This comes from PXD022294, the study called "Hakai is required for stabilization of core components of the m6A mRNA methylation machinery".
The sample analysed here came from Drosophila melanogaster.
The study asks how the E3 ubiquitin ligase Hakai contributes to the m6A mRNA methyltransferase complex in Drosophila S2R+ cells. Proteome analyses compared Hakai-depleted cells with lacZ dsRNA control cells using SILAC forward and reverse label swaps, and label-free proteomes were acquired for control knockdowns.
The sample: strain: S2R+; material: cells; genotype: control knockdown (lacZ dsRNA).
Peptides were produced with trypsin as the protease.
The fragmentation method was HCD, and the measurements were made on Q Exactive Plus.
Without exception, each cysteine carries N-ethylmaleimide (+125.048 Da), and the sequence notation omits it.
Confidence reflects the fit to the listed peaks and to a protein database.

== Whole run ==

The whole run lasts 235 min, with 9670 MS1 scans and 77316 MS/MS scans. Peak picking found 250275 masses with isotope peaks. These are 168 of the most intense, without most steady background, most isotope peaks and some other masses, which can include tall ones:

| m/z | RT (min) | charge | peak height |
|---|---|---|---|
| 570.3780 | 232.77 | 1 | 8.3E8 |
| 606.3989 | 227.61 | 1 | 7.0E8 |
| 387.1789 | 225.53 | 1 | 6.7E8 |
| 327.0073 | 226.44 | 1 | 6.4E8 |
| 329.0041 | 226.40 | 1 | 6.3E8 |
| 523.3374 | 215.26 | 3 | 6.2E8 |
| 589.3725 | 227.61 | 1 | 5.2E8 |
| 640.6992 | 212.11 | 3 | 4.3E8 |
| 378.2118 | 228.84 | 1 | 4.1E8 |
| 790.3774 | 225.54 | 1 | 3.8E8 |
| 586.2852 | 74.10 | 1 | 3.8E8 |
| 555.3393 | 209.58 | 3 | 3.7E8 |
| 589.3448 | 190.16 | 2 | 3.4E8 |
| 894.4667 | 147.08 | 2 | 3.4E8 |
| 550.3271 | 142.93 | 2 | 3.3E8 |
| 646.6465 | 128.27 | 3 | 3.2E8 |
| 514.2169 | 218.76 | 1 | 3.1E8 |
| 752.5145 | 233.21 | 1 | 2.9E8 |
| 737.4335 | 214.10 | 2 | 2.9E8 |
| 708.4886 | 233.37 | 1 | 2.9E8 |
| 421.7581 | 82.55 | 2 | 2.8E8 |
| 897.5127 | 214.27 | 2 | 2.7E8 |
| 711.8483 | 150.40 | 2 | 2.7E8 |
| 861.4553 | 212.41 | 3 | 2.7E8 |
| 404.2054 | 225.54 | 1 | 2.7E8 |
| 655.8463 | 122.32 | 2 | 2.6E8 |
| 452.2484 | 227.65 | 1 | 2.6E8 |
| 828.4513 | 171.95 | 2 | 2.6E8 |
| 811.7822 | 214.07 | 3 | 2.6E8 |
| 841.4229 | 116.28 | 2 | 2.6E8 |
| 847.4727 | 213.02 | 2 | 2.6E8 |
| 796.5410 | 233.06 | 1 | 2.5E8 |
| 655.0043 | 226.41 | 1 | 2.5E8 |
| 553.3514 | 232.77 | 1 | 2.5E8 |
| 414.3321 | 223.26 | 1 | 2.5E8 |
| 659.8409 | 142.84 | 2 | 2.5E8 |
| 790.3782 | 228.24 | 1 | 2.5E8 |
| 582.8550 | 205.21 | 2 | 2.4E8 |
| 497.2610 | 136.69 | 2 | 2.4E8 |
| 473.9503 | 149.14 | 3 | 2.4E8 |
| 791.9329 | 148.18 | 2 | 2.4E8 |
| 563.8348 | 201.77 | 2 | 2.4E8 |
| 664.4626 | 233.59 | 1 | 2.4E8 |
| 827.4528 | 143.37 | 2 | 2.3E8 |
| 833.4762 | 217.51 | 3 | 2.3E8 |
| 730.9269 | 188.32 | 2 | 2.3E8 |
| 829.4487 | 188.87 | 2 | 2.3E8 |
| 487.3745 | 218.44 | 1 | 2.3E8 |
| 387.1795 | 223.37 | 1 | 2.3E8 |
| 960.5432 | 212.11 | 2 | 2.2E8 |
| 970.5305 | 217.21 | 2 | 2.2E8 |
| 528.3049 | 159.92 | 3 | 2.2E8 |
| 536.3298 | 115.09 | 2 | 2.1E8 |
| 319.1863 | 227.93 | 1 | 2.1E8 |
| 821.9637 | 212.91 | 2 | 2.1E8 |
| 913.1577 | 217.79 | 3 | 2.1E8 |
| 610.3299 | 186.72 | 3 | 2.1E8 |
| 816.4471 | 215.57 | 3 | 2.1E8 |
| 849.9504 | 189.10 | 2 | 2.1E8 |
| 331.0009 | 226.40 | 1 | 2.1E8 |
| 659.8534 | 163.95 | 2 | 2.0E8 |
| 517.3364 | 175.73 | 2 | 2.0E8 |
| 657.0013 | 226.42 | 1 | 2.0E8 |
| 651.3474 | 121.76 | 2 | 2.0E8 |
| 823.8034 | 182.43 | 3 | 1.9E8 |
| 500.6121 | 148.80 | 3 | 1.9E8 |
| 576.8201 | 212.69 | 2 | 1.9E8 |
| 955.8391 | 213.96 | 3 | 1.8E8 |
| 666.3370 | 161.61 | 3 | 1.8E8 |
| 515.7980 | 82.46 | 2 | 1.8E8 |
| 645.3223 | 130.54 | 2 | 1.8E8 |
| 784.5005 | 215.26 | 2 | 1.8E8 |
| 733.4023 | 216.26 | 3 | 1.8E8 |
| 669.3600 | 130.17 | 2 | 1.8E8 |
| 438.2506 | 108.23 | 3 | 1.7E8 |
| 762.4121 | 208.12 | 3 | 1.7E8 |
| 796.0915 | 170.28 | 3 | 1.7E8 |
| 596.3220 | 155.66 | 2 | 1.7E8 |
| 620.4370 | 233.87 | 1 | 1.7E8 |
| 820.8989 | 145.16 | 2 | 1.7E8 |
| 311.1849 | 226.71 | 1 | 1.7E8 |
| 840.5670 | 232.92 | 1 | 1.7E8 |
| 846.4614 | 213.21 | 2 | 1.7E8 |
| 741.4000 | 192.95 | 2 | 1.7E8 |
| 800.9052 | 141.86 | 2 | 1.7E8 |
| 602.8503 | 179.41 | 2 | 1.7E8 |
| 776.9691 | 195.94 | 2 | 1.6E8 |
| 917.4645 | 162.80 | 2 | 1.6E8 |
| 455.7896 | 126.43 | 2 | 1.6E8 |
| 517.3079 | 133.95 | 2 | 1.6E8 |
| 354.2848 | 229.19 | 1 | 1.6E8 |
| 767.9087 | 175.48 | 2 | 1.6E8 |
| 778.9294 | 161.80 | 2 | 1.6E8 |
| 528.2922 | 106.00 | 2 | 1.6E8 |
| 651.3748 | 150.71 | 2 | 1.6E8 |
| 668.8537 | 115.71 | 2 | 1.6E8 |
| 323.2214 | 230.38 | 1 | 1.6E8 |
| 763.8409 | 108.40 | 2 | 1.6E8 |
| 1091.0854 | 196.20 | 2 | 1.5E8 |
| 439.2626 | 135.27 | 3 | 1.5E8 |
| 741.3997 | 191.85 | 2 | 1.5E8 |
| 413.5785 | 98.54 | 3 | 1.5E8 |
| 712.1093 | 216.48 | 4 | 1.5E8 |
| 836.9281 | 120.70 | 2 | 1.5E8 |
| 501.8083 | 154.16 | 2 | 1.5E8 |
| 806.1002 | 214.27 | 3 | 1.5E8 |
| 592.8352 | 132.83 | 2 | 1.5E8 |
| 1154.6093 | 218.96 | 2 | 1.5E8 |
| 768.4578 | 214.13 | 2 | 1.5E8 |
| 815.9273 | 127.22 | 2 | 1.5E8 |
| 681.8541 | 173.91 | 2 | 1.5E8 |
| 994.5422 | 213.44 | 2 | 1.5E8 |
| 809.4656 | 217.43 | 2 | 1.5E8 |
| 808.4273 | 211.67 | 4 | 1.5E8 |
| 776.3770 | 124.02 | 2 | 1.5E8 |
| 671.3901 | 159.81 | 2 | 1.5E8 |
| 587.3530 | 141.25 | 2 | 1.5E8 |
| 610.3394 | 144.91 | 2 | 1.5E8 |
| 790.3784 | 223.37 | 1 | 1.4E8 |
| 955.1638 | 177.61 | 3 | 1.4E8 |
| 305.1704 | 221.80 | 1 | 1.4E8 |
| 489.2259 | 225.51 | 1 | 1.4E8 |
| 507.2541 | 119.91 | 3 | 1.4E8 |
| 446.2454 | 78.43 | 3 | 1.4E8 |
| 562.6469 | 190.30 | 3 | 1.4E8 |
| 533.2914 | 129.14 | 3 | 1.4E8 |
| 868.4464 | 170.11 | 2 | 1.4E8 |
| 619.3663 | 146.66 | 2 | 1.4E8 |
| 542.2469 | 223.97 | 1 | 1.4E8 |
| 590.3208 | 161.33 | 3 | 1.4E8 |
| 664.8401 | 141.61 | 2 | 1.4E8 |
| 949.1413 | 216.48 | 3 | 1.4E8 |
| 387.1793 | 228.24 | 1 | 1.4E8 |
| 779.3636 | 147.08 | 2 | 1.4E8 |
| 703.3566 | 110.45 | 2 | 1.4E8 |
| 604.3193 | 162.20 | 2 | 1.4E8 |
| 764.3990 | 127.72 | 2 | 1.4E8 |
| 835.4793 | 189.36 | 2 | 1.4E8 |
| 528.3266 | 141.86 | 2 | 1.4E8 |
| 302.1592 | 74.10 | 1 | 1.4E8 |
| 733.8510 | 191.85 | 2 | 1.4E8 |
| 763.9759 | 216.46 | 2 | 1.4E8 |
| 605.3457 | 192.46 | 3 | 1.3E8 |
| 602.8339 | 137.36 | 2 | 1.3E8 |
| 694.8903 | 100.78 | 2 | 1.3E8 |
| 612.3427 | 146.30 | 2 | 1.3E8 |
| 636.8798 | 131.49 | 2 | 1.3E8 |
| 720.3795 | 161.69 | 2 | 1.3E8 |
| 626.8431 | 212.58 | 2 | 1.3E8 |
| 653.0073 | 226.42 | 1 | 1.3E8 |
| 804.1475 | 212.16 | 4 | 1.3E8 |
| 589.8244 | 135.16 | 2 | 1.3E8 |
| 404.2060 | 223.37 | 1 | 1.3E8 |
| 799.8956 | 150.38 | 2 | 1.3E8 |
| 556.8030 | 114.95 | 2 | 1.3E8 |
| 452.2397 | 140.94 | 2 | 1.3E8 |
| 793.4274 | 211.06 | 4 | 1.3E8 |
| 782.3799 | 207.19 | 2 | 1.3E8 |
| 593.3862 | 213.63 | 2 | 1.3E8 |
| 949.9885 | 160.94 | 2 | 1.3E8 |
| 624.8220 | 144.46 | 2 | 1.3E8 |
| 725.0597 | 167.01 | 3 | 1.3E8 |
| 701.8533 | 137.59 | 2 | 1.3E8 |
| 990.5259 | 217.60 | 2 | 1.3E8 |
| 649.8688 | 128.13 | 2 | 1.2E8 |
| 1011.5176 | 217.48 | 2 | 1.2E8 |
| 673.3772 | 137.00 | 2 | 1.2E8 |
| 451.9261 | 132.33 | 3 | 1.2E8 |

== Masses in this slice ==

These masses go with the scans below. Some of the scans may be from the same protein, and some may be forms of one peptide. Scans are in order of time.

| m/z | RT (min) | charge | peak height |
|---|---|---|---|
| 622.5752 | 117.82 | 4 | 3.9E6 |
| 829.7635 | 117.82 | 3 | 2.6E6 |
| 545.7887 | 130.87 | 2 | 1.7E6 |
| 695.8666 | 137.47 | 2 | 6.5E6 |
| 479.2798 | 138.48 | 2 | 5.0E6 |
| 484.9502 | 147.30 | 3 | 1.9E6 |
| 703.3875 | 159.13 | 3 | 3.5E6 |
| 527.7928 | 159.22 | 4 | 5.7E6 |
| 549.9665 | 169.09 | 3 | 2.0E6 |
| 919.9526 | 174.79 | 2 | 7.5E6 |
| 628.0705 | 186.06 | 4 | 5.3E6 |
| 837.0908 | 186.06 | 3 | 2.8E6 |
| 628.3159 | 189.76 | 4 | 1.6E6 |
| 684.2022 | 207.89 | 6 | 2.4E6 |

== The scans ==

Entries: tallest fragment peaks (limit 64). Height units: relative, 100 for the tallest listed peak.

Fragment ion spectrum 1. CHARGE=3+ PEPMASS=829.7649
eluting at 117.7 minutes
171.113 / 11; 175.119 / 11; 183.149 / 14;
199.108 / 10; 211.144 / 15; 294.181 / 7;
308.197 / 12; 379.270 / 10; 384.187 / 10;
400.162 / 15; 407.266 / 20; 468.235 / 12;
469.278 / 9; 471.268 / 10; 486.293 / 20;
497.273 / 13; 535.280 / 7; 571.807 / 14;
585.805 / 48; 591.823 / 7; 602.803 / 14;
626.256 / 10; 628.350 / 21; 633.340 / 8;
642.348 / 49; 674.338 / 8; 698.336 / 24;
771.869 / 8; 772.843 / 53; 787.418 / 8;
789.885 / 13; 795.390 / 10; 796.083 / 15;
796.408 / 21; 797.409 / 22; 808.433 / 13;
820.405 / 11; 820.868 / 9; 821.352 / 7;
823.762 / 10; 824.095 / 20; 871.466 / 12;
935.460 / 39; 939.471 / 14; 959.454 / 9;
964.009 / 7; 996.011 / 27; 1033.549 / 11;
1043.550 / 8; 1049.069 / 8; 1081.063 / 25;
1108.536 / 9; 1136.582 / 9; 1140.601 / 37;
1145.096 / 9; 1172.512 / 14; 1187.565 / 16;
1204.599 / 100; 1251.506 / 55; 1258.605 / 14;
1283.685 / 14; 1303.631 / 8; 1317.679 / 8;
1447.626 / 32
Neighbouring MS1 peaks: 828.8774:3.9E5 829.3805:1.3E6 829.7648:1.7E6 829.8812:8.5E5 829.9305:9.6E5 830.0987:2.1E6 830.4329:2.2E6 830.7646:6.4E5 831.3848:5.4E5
Proposed peptides: {"TPQGILTQGHHLPATPTLTNM(+15.99)SR": 0.99}
From: Probable phosphorylase b kinase regulatory subunit beta (CG8475, Q9VLS1)
Annotated peaks: 175.119 is y1, 935.460 is y8, 468.235 is y8^2, 1204.599 is y11, 602.803 is y11^2, 1317.679 is y12, 796.408 is y14^2, 939.471 is y17^2, 996.011 is y18^2, 1081.063 is y20^2, 1145.096 is y21^2, 796.083 is y22^3, 199.108 is b2, 384.187 is b4, 497.273 is b5, 1033.549 is b10, 585.805 is b11^2, 1283.685 is b12, 642.348 is b12^2, 820.405 is y7-H2O, 871.466 is y8-CH4SO, 1140.601 is y11-CH4SO, 1187.565 is y11-NH3, 964.009 is y18-CH4SO^2, 1043.550 is y19-H2O^2, 1049.069 is y20-CH4SO^2, 1136.582 is y21-NH3^2, 633.340 is b12-H2O^2, 171.113 is a2, 469.278 is a5, 808.433 is precursor-CH4SO^3, 823.762 is precursor-H2O^3, 824.095 is precursor-NH3^3, 183.149 is int LP-CO, 211.144 is int LP

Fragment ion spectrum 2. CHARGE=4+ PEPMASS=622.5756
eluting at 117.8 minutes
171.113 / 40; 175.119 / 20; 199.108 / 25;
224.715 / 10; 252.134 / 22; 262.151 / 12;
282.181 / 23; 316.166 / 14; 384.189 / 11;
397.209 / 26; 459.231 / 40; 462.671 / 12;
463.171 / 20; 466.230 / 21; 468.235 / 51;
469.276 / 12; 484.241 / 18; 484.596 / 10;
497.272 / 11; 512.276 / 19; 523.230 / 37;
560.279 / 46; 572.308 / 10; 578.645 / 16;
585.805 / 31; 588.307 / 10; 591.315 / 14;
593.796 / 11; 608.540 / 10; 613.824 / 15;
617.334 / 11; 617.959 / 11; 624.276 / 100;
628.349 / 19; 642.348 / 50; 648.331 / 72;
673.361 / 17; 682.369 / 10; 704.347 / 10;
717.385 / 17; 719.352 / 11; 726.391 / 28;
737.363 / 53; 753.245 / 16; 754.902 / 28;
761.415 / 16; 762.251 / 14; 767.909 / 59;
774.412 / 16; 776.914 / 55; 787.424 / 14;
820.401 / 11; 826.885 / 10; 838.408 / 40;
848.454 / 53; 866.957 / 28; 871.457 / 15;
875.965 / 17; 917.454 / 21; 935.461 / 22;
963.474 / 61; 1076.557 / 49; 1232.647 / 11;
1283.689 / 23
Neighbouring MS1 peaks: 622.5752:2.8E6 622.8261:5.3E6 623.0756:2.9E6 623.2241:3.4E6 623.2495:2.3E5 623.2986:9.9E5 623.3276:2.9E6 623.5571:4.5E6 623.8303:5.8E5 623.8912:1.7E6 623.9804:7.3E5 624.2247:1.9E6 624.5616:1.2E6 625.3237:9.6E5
The same neutral mass as scan 1, at another charge and at about the same time. The peaks in common include scan 1's b4, b5, b11^2, b12, b12^2, y1, y8 and y8^2.
Proposed peptides: {"TPQGILTQGHHLPATPTLTNM(+15.99)SR": 0.99}
From: Probable phosphorylase b kinase regulatory subunit beta (CG8475, Q9VLS1)
Annotated peaks: 175.119 is y1, 262.151 is y2, 523.230 is y4, 624.276 is y5, 737.363 is y6, 838.408 is y7, 935.461 is y8, 468.235 is y8^2, 199.108 is b2, 384.189 is b4, 497.272 is b5, 585.805 is b11^2, 1283.689 is b12, 642.348 is b12^2, 726.391 is b14^2, 484.596 is b14^3, 776.914 is b15^2, 875.965 is b17^2, 560.279 is y5-CH4SO, 673.361 is y6-CH4SO, 719.352 is y6-H2O, 774.412 is y7-CH4SO, 820.401 is y7-H2O, 917.454 is y8-H2O, 459.231 is y8-H2O^2, 593.796 is y11-H2O^2, 717.385 is b14-H2O^2, 767.909 is b15-H2O^2, 866.957 is b17-H2O^2, 171.113 is a2, 469.276 is a5, 282.181 is int LPA

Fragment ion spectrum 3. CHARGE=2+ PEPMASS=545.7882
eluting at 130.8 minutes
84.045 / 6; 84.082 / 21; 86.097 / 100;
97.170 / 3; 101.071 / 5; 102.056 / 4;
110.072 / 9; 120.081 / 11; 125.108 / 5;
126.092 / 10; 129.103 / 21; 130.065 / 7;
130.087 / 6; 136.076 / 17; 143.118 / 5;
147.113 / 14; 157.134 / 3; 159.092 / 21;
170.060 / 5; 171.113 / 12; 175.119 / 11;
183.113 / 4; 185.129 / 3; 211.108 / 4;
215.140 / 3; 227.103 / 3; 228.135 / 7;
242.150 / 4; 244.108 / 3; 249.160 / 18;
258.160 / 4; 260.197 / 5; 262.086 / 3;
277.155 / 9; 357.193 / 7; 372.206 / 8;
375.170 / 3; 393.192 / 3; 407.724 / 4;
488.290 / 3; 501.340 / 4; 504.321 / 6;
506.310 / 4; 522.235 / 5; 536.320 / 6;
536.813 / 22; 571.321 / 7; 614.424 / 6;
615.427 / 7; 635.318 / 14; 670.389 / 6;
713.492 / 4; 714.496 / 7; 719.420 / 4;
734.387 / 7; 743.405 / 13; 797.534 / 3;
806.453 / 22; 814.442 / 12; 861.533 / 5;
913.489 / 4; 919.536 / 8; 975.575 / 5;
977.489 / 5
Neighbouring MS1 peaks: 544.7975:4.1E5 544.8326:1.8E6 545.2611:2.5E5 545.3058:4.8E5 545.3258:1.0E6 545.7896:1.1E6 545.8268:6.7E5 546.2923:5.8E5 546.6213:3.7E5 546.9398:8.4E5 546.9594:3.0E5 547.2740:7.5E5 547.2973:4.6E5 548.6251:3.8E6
Proposed peptides: {"IGWVLEAM(+15.99)R": 0.99}
From: Probable phosphorylase b kinase regulatory subunit beta (CG8475, Q9VLS1)
Annotated peaks: 175.119 is y1, 393.192 is y3, 522.235 is y4, 635.318 is y5, 734.387 is y6, 977.489 is y8, 171.113 is b2, 357.193 is b3, 571.321 is y5-CH4SO, 670.389 is y6-CH4SO, 913.489 is y8-CH4SO, 143.118 is a2, 84.045 is imm E-H2O, 86.097 is imm L/I, 102.056 is imm E, 159.092 is imm W
Likely interfering peptide: INM(+15.99)VIQILK/2 at m/z 544.33, with 147.113 is y1, 228.135 is b2, 260.197 is y2, 375.170 is b3, 501.340 is y4, 614.424 is y5, 713.492 is y6

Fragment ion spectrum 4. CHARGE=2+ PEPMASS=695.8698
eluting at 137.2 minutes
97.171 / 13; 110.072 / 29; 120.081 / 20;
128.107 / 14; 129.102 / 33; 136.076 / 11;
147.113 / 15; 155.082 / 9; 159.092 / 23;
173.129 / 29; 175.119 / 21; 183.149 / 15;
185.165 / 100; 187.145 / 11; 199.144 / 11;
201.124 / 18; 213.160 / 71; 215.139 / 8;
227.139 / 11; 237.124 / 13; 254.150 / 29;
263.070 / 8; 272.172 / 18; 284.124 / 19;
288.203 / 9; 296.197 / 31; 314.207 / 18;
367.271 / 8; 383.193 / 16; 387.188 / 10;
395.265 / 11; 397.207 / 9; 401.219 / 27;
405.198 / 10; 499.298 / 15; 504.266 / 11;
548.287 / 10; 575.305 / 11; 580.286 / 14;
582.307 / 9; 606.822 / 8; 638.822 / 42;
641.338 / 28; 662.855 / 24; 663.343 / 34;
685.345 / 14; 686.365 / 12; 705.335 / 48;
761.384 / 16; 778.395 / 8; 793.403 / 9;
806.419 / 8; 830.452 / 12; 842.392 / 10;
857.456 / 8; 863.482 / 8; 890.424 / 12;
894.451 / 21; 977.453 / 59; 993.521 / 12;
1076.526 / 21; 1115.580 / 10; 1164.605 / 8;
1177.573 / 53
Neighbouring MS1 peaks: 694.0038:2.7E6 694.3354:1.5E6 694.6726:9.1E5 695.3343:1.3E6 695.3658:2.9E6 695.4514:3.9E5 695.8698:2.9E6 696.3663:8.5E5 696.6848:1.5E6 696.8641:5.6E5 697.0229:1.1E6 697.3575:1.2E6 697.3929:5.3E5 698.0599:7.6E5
Proposed peptides: {"VLTVSEWAVEEK via the M+1 peak": 0.99}
From: Probable phosphorylase b kinase regulatory subunit beta (CG8475, Q9VLS1)
Annotated peaks: 147.113 is y1, 405.198 is y3, 504.266 is y4, 575.305 is y5, 761.384 is y6, 890.424 is y7, 977.453 is y8, 1076.526 is y9, 1177.573 is y10, 213.160 is b2, 314.207 is b3, 129.102 is y1-H2O, 387.188 is y3-H2O, 580.286 is y10-H2O^2, 296.197 is b3-H2O, 395.265 is b4-H2O, 185.165 is a2, 686.365 is precursor-H2O^2, 159.092 is imm W

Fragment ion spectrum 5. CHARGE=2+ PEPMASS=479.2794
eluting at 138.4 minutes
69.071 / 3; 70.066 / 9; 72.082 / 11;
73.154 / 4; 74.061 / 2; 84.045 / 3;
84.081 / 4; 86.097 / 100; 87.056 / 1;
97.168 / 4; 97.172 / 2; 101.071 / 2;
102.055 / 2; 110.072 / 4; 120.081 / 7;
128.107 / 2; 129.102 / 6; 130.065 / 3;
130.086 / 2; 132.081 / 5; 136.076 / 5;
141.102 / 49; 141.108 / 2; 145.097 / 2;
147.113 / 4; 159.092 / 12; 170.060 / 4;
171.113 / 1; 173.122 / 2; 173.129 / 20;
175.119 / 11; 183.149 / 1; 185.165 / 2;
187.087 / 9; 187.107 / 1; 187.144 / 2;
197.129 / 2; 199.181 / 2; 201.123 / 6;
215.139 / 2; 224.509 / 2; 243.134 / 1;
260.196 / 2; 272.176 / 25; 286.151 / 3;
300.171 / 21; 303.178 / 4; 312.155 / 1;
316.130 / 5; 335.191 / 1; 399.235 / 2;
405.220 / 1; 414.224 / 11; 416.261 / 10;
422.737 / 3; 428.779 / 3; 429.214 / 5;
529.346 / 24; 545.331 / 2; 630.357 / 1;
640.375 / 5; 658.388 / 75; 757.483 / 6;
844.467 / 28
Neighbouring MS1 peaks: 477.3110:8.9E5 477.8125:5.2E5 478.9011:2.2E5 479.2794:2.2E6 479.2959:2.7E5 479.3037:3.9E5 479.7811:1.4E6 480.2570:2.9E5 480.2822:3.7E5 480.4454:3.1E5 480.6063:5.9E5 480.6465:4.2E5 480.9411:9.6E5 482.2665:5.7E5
Proposed peptides: {"IWEILQR": 0.99}
From: Probable phosphorylase b kinase regulatory subunit beta (CG8475, Q9VLS1)
Annotated peaks: 175.119 is y1, 303.178 is y2, 416.261 is y3, 529.346 is y4, 658.388 is y5, 844.467 is y6, 422.737 is y6^2, 300.171 is b2, 429.214 is b3, 286.151 is y2-NH3, 399.235 is y3-NH3, 640.375 is y5-H2O, 414.224 is y6-NH3^2, 272.176 is a2, 215.139 is int EI-CO, 243.134 is int EI, 316.130 is int WE, 84.045 is imm E-H2O, 86.097 is imm L/I, 101.071 is imm Q, 102.055 is imm E, 159.092 is imm W

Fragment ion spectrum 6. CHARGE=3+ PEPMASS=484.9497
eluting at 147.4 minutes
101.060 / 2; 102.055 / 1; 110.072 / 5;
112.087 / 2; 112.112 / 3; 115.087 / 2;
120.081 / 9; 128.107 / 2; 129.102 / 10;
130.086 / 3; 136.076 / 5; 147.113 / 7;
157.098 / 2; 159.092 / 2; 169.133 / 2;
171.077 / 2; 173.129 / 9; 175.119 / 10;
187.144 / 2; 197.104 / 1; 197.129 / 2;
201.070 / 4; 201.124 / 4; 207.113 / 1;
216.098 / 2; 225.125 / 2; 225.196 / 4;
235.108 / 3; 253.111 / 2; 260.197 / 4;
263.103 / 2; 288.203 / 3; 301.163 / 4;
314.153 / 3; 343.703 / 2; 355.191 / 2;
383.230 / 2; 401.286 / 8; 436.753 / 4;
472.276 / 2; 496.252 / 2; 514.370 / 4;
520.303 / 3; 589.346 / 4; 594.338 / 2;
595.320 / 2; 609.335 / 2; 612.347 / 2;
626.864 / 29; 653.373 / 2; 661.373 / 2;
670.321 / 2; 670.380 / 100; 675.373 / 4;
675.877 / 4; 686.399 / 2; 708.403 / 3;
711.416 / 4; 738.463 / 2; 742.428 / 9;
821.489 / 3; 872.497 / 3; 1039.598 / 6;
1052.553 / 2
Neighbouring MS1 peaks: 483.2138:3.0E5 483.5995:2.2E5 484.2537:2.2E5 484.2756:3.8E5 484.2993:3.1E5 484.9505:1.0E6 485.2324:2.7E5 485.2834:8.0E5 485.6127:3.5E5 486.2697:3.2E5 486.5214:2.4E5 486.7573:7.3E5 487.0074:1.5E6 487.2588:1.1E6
Proposed peptides: {"LSGRPTVCLLIR": 0.99}
From: Probable phosphorylase b kinase regulatory subunit beta (CG8475, Q9VLS1)
Annotated peaks: 175.119 is y1, 288.203 is y2, 401.286 is y3, 514.370 is y4, 742.428 is y5, 1039.598 is y8, 520.303 is y8^2, 626.864 is y10^2, 670.380 is y11^2, 201.124 is b2, 612.347 is b6, 711.416 is b7, 1052.553 is b9, 589.346 is y9-H2O^2, 661.373 is y11-H2O^2, 594.338 is b6-H2O, 595.320 is b6-NH3, 173.129 is a2, 301.163 is int SGR, 112.087 is imm R-NH3

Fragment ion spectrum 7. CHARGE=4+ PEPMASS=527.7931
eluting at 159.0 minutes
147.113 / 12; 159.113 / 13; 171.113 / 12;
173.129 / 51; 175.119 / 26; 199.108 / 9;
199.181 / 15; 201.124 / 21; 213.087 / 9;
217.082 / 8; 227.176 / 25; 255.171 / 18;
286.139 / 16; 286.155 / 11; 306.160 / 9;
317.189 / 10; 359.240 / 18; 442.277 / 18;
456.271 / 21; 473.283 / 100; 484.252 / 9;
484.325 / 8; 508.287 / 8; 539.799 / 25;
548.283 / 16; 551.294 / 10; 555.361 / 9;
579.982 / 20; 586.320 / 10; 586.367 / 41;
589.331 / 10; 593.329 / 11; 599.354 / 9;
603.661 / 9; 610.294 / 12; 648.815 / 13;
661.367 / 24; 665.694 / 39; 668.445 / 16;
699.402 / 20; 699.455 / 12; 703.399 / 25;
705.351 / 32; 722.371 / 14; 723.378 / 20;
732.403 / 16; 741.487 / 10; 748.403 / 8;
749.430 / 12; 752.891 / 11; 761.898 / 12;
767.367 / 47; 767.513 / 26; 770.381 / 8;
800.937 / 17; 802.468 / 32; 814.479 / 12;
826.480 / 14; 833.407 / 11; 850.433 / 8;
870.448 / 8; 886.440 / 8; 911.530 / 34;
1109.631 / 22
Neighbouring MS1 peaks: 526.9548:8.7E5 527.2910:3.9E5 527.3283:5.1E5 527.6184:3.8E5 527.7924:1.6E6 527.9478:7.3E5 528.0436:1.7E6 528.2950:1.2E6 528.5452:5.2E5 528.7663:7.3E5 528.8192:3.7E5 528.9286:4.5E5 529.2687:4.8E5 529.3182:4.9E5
Proposed peptides: {"ISVAHFDTKPTPDIINALR": 0.99}
From: Probable phosphorylase b kinase regulatory subunit beta (CG8475, Q9VLS1)
Annotated peaks: 175.119 is y1, 359.240 is y3, 473.283 is y4, 586.367 is y5, 699.455 is y6, 814.479 is y7, 911.530 is y8, 456.271 is y8^2, 1109.631 is y10, 800.937 is y14^2, 579.982 is y15^3, 603.661 is y16^3, 665.694 is y18^3, 201.124 is b2, 508.287 is b5, 770.381 is b7, 705.351 is b13^2, 761.898 is b14^2, 752.891 is b14-H2O^2, 173.129 is a2, 171.113 is int VA, 199.108 is int PT, 199.181 is int II-CO, 213.087 is int PD, 217.082 is int DT, 227.176 is int II
Likely interfering peptide: DGIVLLPVAR/2 at m/z 526.83, with 286.139 is b3, 442.277 is y4, 555.361 is y5, 668.445 is y6, 767.513 is y7

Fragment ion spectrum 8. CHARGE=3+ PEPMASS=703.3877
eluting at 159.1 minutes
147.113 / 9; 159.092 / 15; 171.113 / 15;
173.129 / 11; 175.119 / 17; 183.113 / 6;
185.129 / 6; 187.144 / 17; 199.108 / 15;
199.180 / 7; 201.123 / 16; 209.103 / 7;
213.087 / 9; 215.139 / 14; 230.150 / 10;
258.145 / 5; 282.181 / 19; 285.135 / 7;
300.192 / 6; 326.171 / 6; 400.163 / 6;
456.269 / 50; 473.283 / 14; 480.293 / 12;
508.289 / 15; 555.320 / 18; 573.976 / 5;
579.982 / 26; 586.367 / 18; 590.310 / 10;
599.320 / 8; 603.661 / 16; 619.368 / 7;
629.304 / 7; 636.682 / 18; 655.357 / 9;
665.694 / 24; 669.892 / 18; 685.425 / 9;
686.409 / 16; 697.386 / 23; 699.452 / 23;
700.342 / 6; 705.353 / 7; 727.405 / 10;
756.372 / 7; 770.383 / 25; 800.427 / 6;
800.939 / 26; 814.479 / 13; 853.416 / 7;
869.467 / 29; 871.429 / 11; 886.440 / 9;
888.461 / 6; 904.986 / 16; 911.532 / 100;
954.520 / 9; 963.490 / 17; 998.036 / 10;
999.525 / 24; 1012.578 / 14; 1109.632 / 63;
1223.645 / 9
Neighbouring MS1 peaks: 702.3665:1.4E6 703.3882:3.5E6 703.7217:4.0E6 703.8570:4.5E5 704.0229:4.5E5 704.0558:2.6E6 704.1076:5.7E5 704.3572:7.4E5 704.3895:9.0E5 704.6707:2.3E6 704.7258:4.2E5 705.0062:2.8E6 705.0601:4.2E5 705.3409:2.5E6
The same neutral mass as scan 7, at another charge and at about the same time. Shared peaks include that scan's y6, y7, y8, y8^2, y10, y14^2, y16^3 and y18^3.
Proposed peptides: {"ISVAHFDTKPTPDIINALR": 0.99}
From: Probable phosphorylase b kinase regulatory subunit beta (CG8475, Q9VLS1)
Annotated peaks: 175.119 is y1, 473.283 is y4, 586.367 is y5, 699.452 is y6, 814.479 is y7, 911.532 is y8, 456.269 is y8^2, 1012.578 is y9, 1109.632 is y10, 555.320 is y10^2, 619.368 is y11^2, 669.892 is y12^2, 727.405 is y13^2, 800.939 is y14^2, 869.467 is y15^2, 904.986 is y16^2, 603.661 is y16^3, 954.520 is y17^2, 636.682 is y17^3, 998.036 is y18^2, 665.694 is y18^3, 201.123 is b2, 300.192 is b3, 508.289 is b5, 655.357 is b6, 770.383 is b7, 871.429 is b8, 999.525 is b9, 599.320 is b11^2, 705.353 is b13^2, 183.113 is b2-H2O, 282.181 is b3-H2O, 853.416 is b8-H2O, 590.310 is b11-H2O^2, 173.129 is a2, 480.293 is a5, 697.386 is precursor-H2O^3, 171.113 is int VA, 185.129 is int AL, 199.108 is int PT, 209.103 is int AH, 213.087 is int PD, 230.150 is int TK, 258.145 is int SVA, 285.135 is int HF, 326.171 is int PDI, 400.163 is int HFD

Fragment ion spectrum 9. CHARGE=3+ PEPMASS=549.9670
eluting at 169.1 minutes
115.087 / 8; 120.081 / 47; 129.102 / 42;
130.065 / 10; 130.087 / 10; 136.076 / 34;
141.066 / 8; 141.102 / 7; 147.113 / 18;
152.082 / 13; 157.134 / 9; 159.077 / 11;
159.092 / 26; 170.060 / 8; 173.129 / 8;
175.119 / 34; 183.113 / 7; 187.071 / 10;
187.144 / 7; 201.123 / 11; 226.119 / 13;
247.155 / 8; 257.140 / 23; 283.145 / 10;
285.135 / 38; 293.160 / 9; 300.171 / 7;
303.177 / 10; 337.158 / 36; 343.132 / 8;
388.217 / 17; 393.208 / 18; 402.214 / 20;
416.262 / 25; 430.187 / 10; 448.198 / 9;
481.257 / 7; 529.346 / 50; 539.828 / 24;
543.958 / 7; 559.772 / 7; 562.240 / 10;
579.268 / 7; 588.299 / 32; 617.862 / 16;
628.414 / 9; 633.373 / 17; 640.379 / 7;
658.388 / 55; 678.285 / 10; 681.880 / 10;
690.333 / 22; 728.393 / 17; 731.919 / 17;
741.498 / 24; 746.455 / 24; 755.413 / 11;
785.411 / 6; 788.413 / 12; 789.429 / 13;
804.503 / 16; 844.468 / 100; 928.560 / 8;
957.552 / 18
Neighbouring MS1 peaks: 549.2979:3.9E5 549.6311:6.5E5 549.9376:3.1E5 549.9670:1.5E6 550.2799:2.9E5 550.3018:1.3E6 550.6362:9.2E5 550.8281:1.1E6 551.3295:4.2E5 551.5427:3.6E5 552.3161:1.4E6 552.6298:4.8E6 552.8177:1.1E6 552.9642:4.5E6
Proposed peptides: {"HFYNKIWEILQR via the M+1 peak": 0.99}
From: Probable phosphorylase b kinase regulatory subunit beta (CG8475, Q9VLS1)
Annotated peaks: 175.119 is y1, 303.177 is y2, 416.262 is y3, 529.346 is y4, 658.388 is y5, 844.468 is y6, 957.552 is y7, 681.880 is y10^2, 755.413 is y11^2, 285.135 is b2, 448.198 is b3, 562.240 is b4, 690.333 is b5, 402.214 is b6^2, 559.772 is b8^2, 640.379 is y5-H2O, 430.187 is b3-H2O, 337.158 is b5-NH3^2, 785.411 is b6-H2O, 393.208 is b6-H2O^2, 257.140 is a2, 543.958 is precursor-NH3^3, 300.171 is int IW, 120.081 is imm F, 136.076 is imm Y, 159.092 is imm W

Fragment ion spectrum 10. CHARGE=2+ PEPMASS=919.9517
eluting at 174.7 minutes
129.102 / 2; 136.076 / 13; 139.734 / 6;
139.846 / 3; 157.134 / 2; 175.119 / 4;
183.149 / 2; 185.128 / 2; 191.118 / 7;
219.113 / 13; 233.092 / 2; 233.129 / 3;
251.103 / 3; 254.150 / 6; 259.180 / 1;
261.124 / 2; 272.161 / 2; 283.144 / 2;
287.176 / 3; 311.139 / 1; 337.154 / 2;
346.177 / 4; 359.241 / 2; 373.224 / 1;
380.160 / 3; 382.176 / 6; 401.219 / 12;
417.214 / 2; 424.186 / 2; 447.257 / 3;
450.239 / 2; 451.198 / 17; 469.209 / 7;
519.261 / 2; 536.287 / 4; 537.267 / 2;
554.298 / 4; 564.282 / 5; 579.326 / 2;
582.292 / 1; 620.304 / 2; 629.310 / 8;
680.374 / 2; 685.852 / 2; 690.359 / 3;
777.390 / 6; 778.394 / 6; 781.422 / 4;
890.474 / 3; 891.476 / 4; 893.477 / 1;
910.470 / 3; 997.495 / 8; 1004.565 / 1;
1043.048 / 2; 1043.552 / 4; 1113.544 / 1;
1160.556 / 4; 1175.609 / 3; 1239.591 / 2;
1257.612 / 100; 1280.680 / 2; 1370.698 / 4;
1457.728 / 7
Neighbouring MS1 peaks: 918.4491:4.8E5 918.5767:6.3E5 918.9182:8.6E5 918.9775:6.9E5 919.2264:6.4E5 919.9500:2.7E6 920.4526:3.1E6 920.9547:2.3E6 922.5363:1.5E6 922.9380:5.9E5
Proposed peptides: {"AFYSLPYSETTGYLAR": 0.99}
From: Probable phosphorylase b kinase regulatory subunit beta (CG8475, Q9VLS1)
Annotated peaks: 175.119 is y1, 359.241 is y3, 579.326 is y5, 680.374 is y6, 781.422 is y7, 910.470 is y8, 997.495 is y9, 1160.556 is y10, 1257.612 is y11, 629.310 is y11^2, 1370.698 is y12, 685.852 is y12^2, 1457.728 is y13, 219.113 is b2, 382.176 is b3, 469.209 is b4, 582.292 is b5, 1239.591 is y11-H2O, 620.304 is y11-H2O^2, 451.198 is b4-H2O, 564.282 is b5-H2O, 191.118 is a2, 554.298 is a5, 157.134 is int LA-CO, 185.128 is int LA, 233.092 is int YS-H2O, 233.129 is int PY-CO, 251.103 is int YS, 261.124 is int PY, 283.144 is int FY-CO, 311.139 is int FY, 136.076 is imm Y

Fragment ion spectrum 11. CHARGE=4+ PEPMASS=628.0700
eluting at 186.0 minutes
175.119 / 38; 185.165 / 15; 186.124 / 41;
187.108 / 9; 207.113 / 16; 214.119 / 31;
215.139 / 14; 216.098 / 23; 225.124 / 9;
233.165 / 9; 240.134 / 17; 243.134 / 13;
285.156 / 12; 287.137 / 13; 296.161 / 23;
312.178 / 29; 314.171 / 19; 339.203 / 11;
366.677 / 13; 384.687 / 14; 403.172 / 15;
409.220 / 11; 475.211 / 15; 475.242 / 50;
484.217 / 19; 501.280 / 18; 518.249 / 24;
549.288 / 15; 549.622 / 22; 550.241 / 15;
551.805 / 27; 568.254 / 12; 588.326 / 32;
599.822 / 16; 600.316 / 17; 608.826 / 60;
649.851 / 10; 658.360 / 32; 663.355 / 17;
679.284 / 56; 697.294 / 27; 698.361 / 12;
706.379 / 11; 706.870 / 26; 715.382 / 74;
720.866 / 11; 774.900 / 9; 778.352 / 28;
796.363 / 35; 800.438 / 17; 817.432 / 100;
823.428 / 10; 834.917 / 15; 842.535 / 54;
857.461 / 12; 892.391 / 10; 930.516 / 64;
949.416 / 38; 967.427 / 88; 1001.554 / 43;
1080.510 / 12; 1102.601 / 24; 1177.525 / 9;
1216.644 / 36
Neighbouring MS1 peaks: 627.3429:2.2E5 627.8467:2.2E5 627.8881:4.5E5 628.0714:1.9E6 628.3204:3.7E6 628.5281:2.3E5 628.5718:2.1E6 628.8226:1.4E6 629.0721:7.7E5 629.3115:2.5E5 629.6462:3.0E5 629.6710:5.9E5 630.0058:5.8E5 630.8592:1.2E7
Proposed peptides: {"EGPHFEVNGLNVNTALTQLYHR": 0.99}
From: Probable phosphorylase b kinase regulatory subunit beta (CG8475, Q9VLS1)
Annotated peaks: 175.119 is y1, 312.178 is y2, 475.242 is y3, 588.326 is y4, 817.432 is y6, 409.220 is y6^2, 930.516 is y7, 1001.554 is y8, 501.280 is y8^2, 1102.601 is y9, 551.805 is y9^2, 1216.644 is y10, 608.826 is y10^2, 658.360 is y11^2, 715.382 is y12^2, 800.438 is y14^2, 857.461 is y15^2, 568.254 is b5, 697.294 is b6, 796.363 is b7, 967.427 is b9, 484.217 is b9^2, 1080.510 is b10, 599.822 is y10-H2O^2, 600.316 is y10-NH3^2, 649.851 is y11-NH3^2, 706.379 is y12-H2O^2, 706.870 is y12-NH3^2, 403.172 is b4-H2O, 550.241 is b5-H2O, 679.284 is b6-H2O, 778.352 is b7-H2O, 892.391 is b8-H2O, 949.416 is b9-H2O, 475.211 is b9-H2O^2, 1177.525 is b11-NH3, 186.124 is int VN-CO, 214.119 is int VN, 215.139 is int LT, 216.098 is int NT, 285.156 is int NGL, 287.137 is int NTA

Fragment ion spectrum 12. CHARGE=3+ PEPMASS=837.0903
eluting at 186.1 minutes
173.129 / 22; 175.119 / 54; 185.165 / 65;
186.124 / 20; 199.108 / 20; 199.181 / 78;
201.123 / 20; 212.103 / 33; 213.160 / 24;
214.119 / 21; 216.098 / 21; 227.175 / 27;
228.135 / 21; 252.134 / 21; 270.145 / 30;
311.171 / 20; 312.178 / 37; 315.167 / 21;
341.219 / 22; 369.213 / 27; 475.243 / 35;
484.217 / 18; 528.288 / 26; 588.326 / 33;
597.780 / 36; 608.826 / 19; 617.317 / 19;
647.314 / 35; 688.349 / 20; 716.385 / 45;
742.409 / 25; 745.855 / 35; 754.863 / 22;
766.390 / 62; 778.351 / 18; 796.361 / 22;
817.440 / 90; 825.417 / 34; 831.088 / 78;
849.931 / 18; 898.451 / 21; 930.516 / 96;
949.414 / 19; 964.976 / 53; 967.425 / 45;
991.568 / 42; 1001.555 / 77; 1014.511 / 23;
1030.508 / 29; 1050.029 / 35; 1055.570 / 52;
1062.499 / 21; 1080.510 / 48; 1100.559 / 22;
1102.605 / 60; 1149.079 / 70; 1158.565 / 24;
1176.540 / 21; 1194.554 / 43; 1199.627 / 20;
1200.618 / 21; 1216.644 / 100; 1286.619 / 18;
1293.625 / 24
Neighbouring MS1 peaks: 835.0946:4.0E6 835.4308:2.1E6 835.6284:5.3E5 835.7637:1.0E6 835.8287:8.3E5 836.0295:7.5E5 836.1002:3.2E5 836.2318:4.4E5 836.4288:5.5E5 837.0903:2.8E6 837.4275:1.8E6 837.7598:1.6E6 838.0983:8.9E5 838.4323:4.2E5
Same neutral mass as scan 11, in a different charge state and at about the same time. Recurring here: that scan's y3, y4, y6, y7, y8, y9, y10 and y10^2.
Proposed peptides: {"EGPHFEVNGLNVNTALTQLYHR": 0.99}
From: Probable phosphorylase b kinase regulatory subunit beta (CG8475, Q9VLS1)
Annotated peaks: 175.119 is y1, 312.178 is y2, 475.243 is y3, 588.326 is y4, 716.385 is y5, 817.440 is y6, 930.516 is y7, 1001.555 is y8, 1102.605 is y9, 1216.644 is y10, 608.826 is y10^2, 796.361 is b7, 967.425 is b9, 484.217 is b9^2, 1080.510 is b10, 1194.554 is b11, 597.780 is b11^2, 1293.625 is b12, 647.314 is b12^2, 754.863 is b14^2, 1199.627 is y10-NH3, 778.351 is b7-H2O, 949.414 is b9-H2O, 1062.499 is b10-H2O, 1176.540 is b11-H2O, 745.855 is b14-H2O^2, 831.088 is precursor-H2O^3, 186.124 is int VN-CO, 214.119 is int VN, 216.098 is int NT, 228.135 is int LN, 315.167 is int VNT

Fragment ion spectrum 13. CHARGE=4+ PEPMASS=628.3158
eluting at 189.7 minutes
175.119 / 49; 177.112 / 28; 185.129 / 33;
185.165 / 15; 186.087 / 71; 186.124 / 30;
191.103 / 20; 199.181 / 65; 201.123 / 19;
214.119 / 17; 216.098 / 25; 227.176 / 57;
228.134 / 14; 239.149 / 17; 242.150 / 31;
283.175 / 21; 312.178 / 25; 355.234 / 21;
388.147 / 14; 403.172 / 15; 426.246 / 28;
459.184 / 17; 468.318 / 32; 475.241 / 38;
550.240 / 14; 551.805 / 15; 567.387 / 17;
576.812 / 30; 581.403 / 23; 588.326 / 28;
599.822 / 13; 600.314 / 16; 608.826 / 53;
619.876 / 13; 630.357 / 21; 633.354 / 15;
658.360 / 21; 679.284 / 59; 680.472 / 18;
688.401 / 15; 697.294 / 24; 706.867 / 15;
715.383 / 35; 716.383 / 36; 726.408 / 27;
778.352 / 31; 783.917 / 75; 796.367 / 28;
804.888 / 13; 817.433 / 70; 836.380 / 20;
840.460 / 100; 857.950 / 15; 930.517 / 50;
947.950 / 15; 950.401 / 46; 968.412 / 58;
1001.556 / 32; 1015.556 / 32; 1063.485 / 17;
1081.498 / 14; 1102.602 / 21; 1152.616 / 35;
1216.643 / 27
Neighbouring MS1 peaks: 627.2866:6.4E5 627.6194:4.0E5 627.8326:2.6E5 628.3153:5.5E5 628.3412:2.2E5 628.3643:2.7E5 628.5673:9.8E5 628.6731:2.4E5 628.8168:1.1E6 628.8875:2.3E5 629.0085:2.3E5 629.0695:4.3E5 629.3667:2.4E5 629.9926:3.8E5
Compared with scan 11, this peptide measures about 0.98 Da heavier. Recurring here: that scan's y7, y8, y9, y9^2, y10, y10^2, y11^2 and y12^2. Shifted by that mass, divided by the ion's charge: that scan's b9 to 968.412, b10 to 1081.498, y15^2 to 857.950.
Proposed peptides: {"EGPHFEVN(+0.98)GLNVNTALTQLYHR": 0.95}
From: Probable phosphorylase b kinase regulatory subunit beta (CG8475, Q9VLS1)
Annotated peaks: 175.119 is y1, 312.178 is y2, 475.241 is y3, 588.326 is y4, 716.383 is y5, 817.433 is y6, 930.517 is y7, 1001.556 is y8, 1102.602 is y9, 551.805 is y9^2, 1216.643 is y10, 608.826 is y10^2, 658.360 is y11^2, 715.383 is y12^2, 857.950 is y15^2, 697.294 is b6, 796.367 is b7, 968.412 is b9, 1081.498 is b10, 599.822 is y10-H2O^2, 600.314 is y10-NH3^2, 706.867 is y12-NH3^2, 403.172 is b4-H2O, 550.240 is b5-H2O, 679.284 is b6-H2O, 778.352 is b7-H2O, 950.401 is b9-H2O, 1063.485 is b10-H2O, 185.129 is int AL, 186.124 is int NV-CO, 214.119 is int NV, 216.098 is int NT, 228.134 is int LN, 242.150 is int QL

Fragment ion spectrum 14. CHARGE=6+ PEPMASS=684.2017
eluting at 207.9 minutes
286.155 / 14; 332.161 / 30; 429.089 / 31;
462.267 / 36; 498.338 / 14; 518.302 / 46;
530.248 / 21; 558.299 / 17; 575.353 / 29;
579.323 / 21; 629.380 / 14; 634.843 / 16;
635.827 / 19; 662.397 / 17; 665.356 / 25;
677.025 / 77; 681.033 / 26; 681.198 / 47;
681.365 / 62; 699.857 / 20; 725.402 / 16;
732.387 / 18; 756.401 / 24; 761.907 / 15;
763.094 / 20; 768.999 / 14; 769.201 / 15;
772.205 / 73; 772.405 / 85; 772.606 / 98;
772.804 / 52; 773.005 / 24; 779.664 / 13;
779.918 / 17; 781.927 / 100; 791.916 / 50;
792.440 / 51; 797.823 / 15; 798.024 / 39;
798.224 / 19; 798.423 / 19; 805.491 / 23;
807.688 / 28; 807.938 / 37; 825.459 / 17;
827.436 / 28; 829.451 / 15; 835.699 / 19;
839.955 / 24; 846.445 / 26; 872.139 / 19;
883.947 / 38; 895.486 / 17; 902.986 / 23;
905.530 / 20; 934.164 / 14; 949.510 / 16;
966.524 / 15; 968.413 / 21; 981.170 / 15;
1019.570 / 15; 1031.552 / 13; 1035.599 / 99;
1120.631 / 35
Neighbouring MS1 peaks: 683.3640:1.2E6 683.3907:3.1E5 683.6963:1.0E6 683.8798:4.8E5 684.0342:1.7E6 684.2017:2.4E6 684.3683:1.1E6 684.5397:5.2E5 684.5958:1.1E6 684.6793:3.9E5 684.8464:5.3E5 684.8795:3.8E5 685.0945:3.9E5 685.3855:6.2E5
Proposed peptides: no reliable match

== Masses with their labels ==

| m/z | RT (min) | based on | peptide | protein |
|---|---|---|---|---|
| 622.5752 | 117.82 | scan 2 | TPQGILTQGHHLPATPTLTNM(+15.99)SR | CG8475 |
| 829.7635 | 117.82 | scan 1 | TPQGILTQGHHLPATPTLTNM(+15.99)SR | CG8475 |
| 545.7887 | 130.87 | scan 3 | IGWVLEAM(+15.99)R | CG8475 |
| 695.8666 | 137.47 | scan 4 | VLTVSEWAVEEK via the M+1 peak | CG8475 |
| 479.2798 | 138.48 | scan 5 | IWEILQR | CG8475 |
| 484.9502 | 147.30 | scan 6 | LSGRPTVCLLIR | CG8475 |
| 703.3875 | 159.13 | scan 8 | ISVAHFDTKPTPDIINALR | CG8475 |
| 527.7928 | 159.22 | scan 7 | ISVAHFDTKPTPDIINALR | CG8475 |
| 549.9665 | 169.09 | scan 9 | HFYNKIWEILQR via the M+1 peak | CG8475 |
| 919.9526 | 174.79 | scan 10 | AFYSLPYSETTGYLAR | CG8475 |
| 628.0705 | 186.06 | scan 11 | EGPHFEVNGLNVNTALTQLYHR | CG8475 |
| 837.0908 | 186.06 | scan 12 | EGPHFEVNGLNVNTALTQLYHR | CG8475 |
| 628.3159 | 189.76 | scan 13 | EGPHFEVN(+0.98)GLNVNTALTQLYHR | CG8475 |
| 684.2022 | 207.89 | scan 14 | unlabelled | - |

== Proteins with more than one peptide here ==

- Scans 1, 2, 3, 4, 5, 6, 7, 8, 9, 10, 11, 12 and 13: 9 peptides of Probable phosphorylase b kinase regulatory subunit beta (CG8475, Q9VLS1). These scans cover residues 598-609, 697-715, 734-755, 859-867, 895-906, 925-959 and 1044-1059 of its 1093 residues.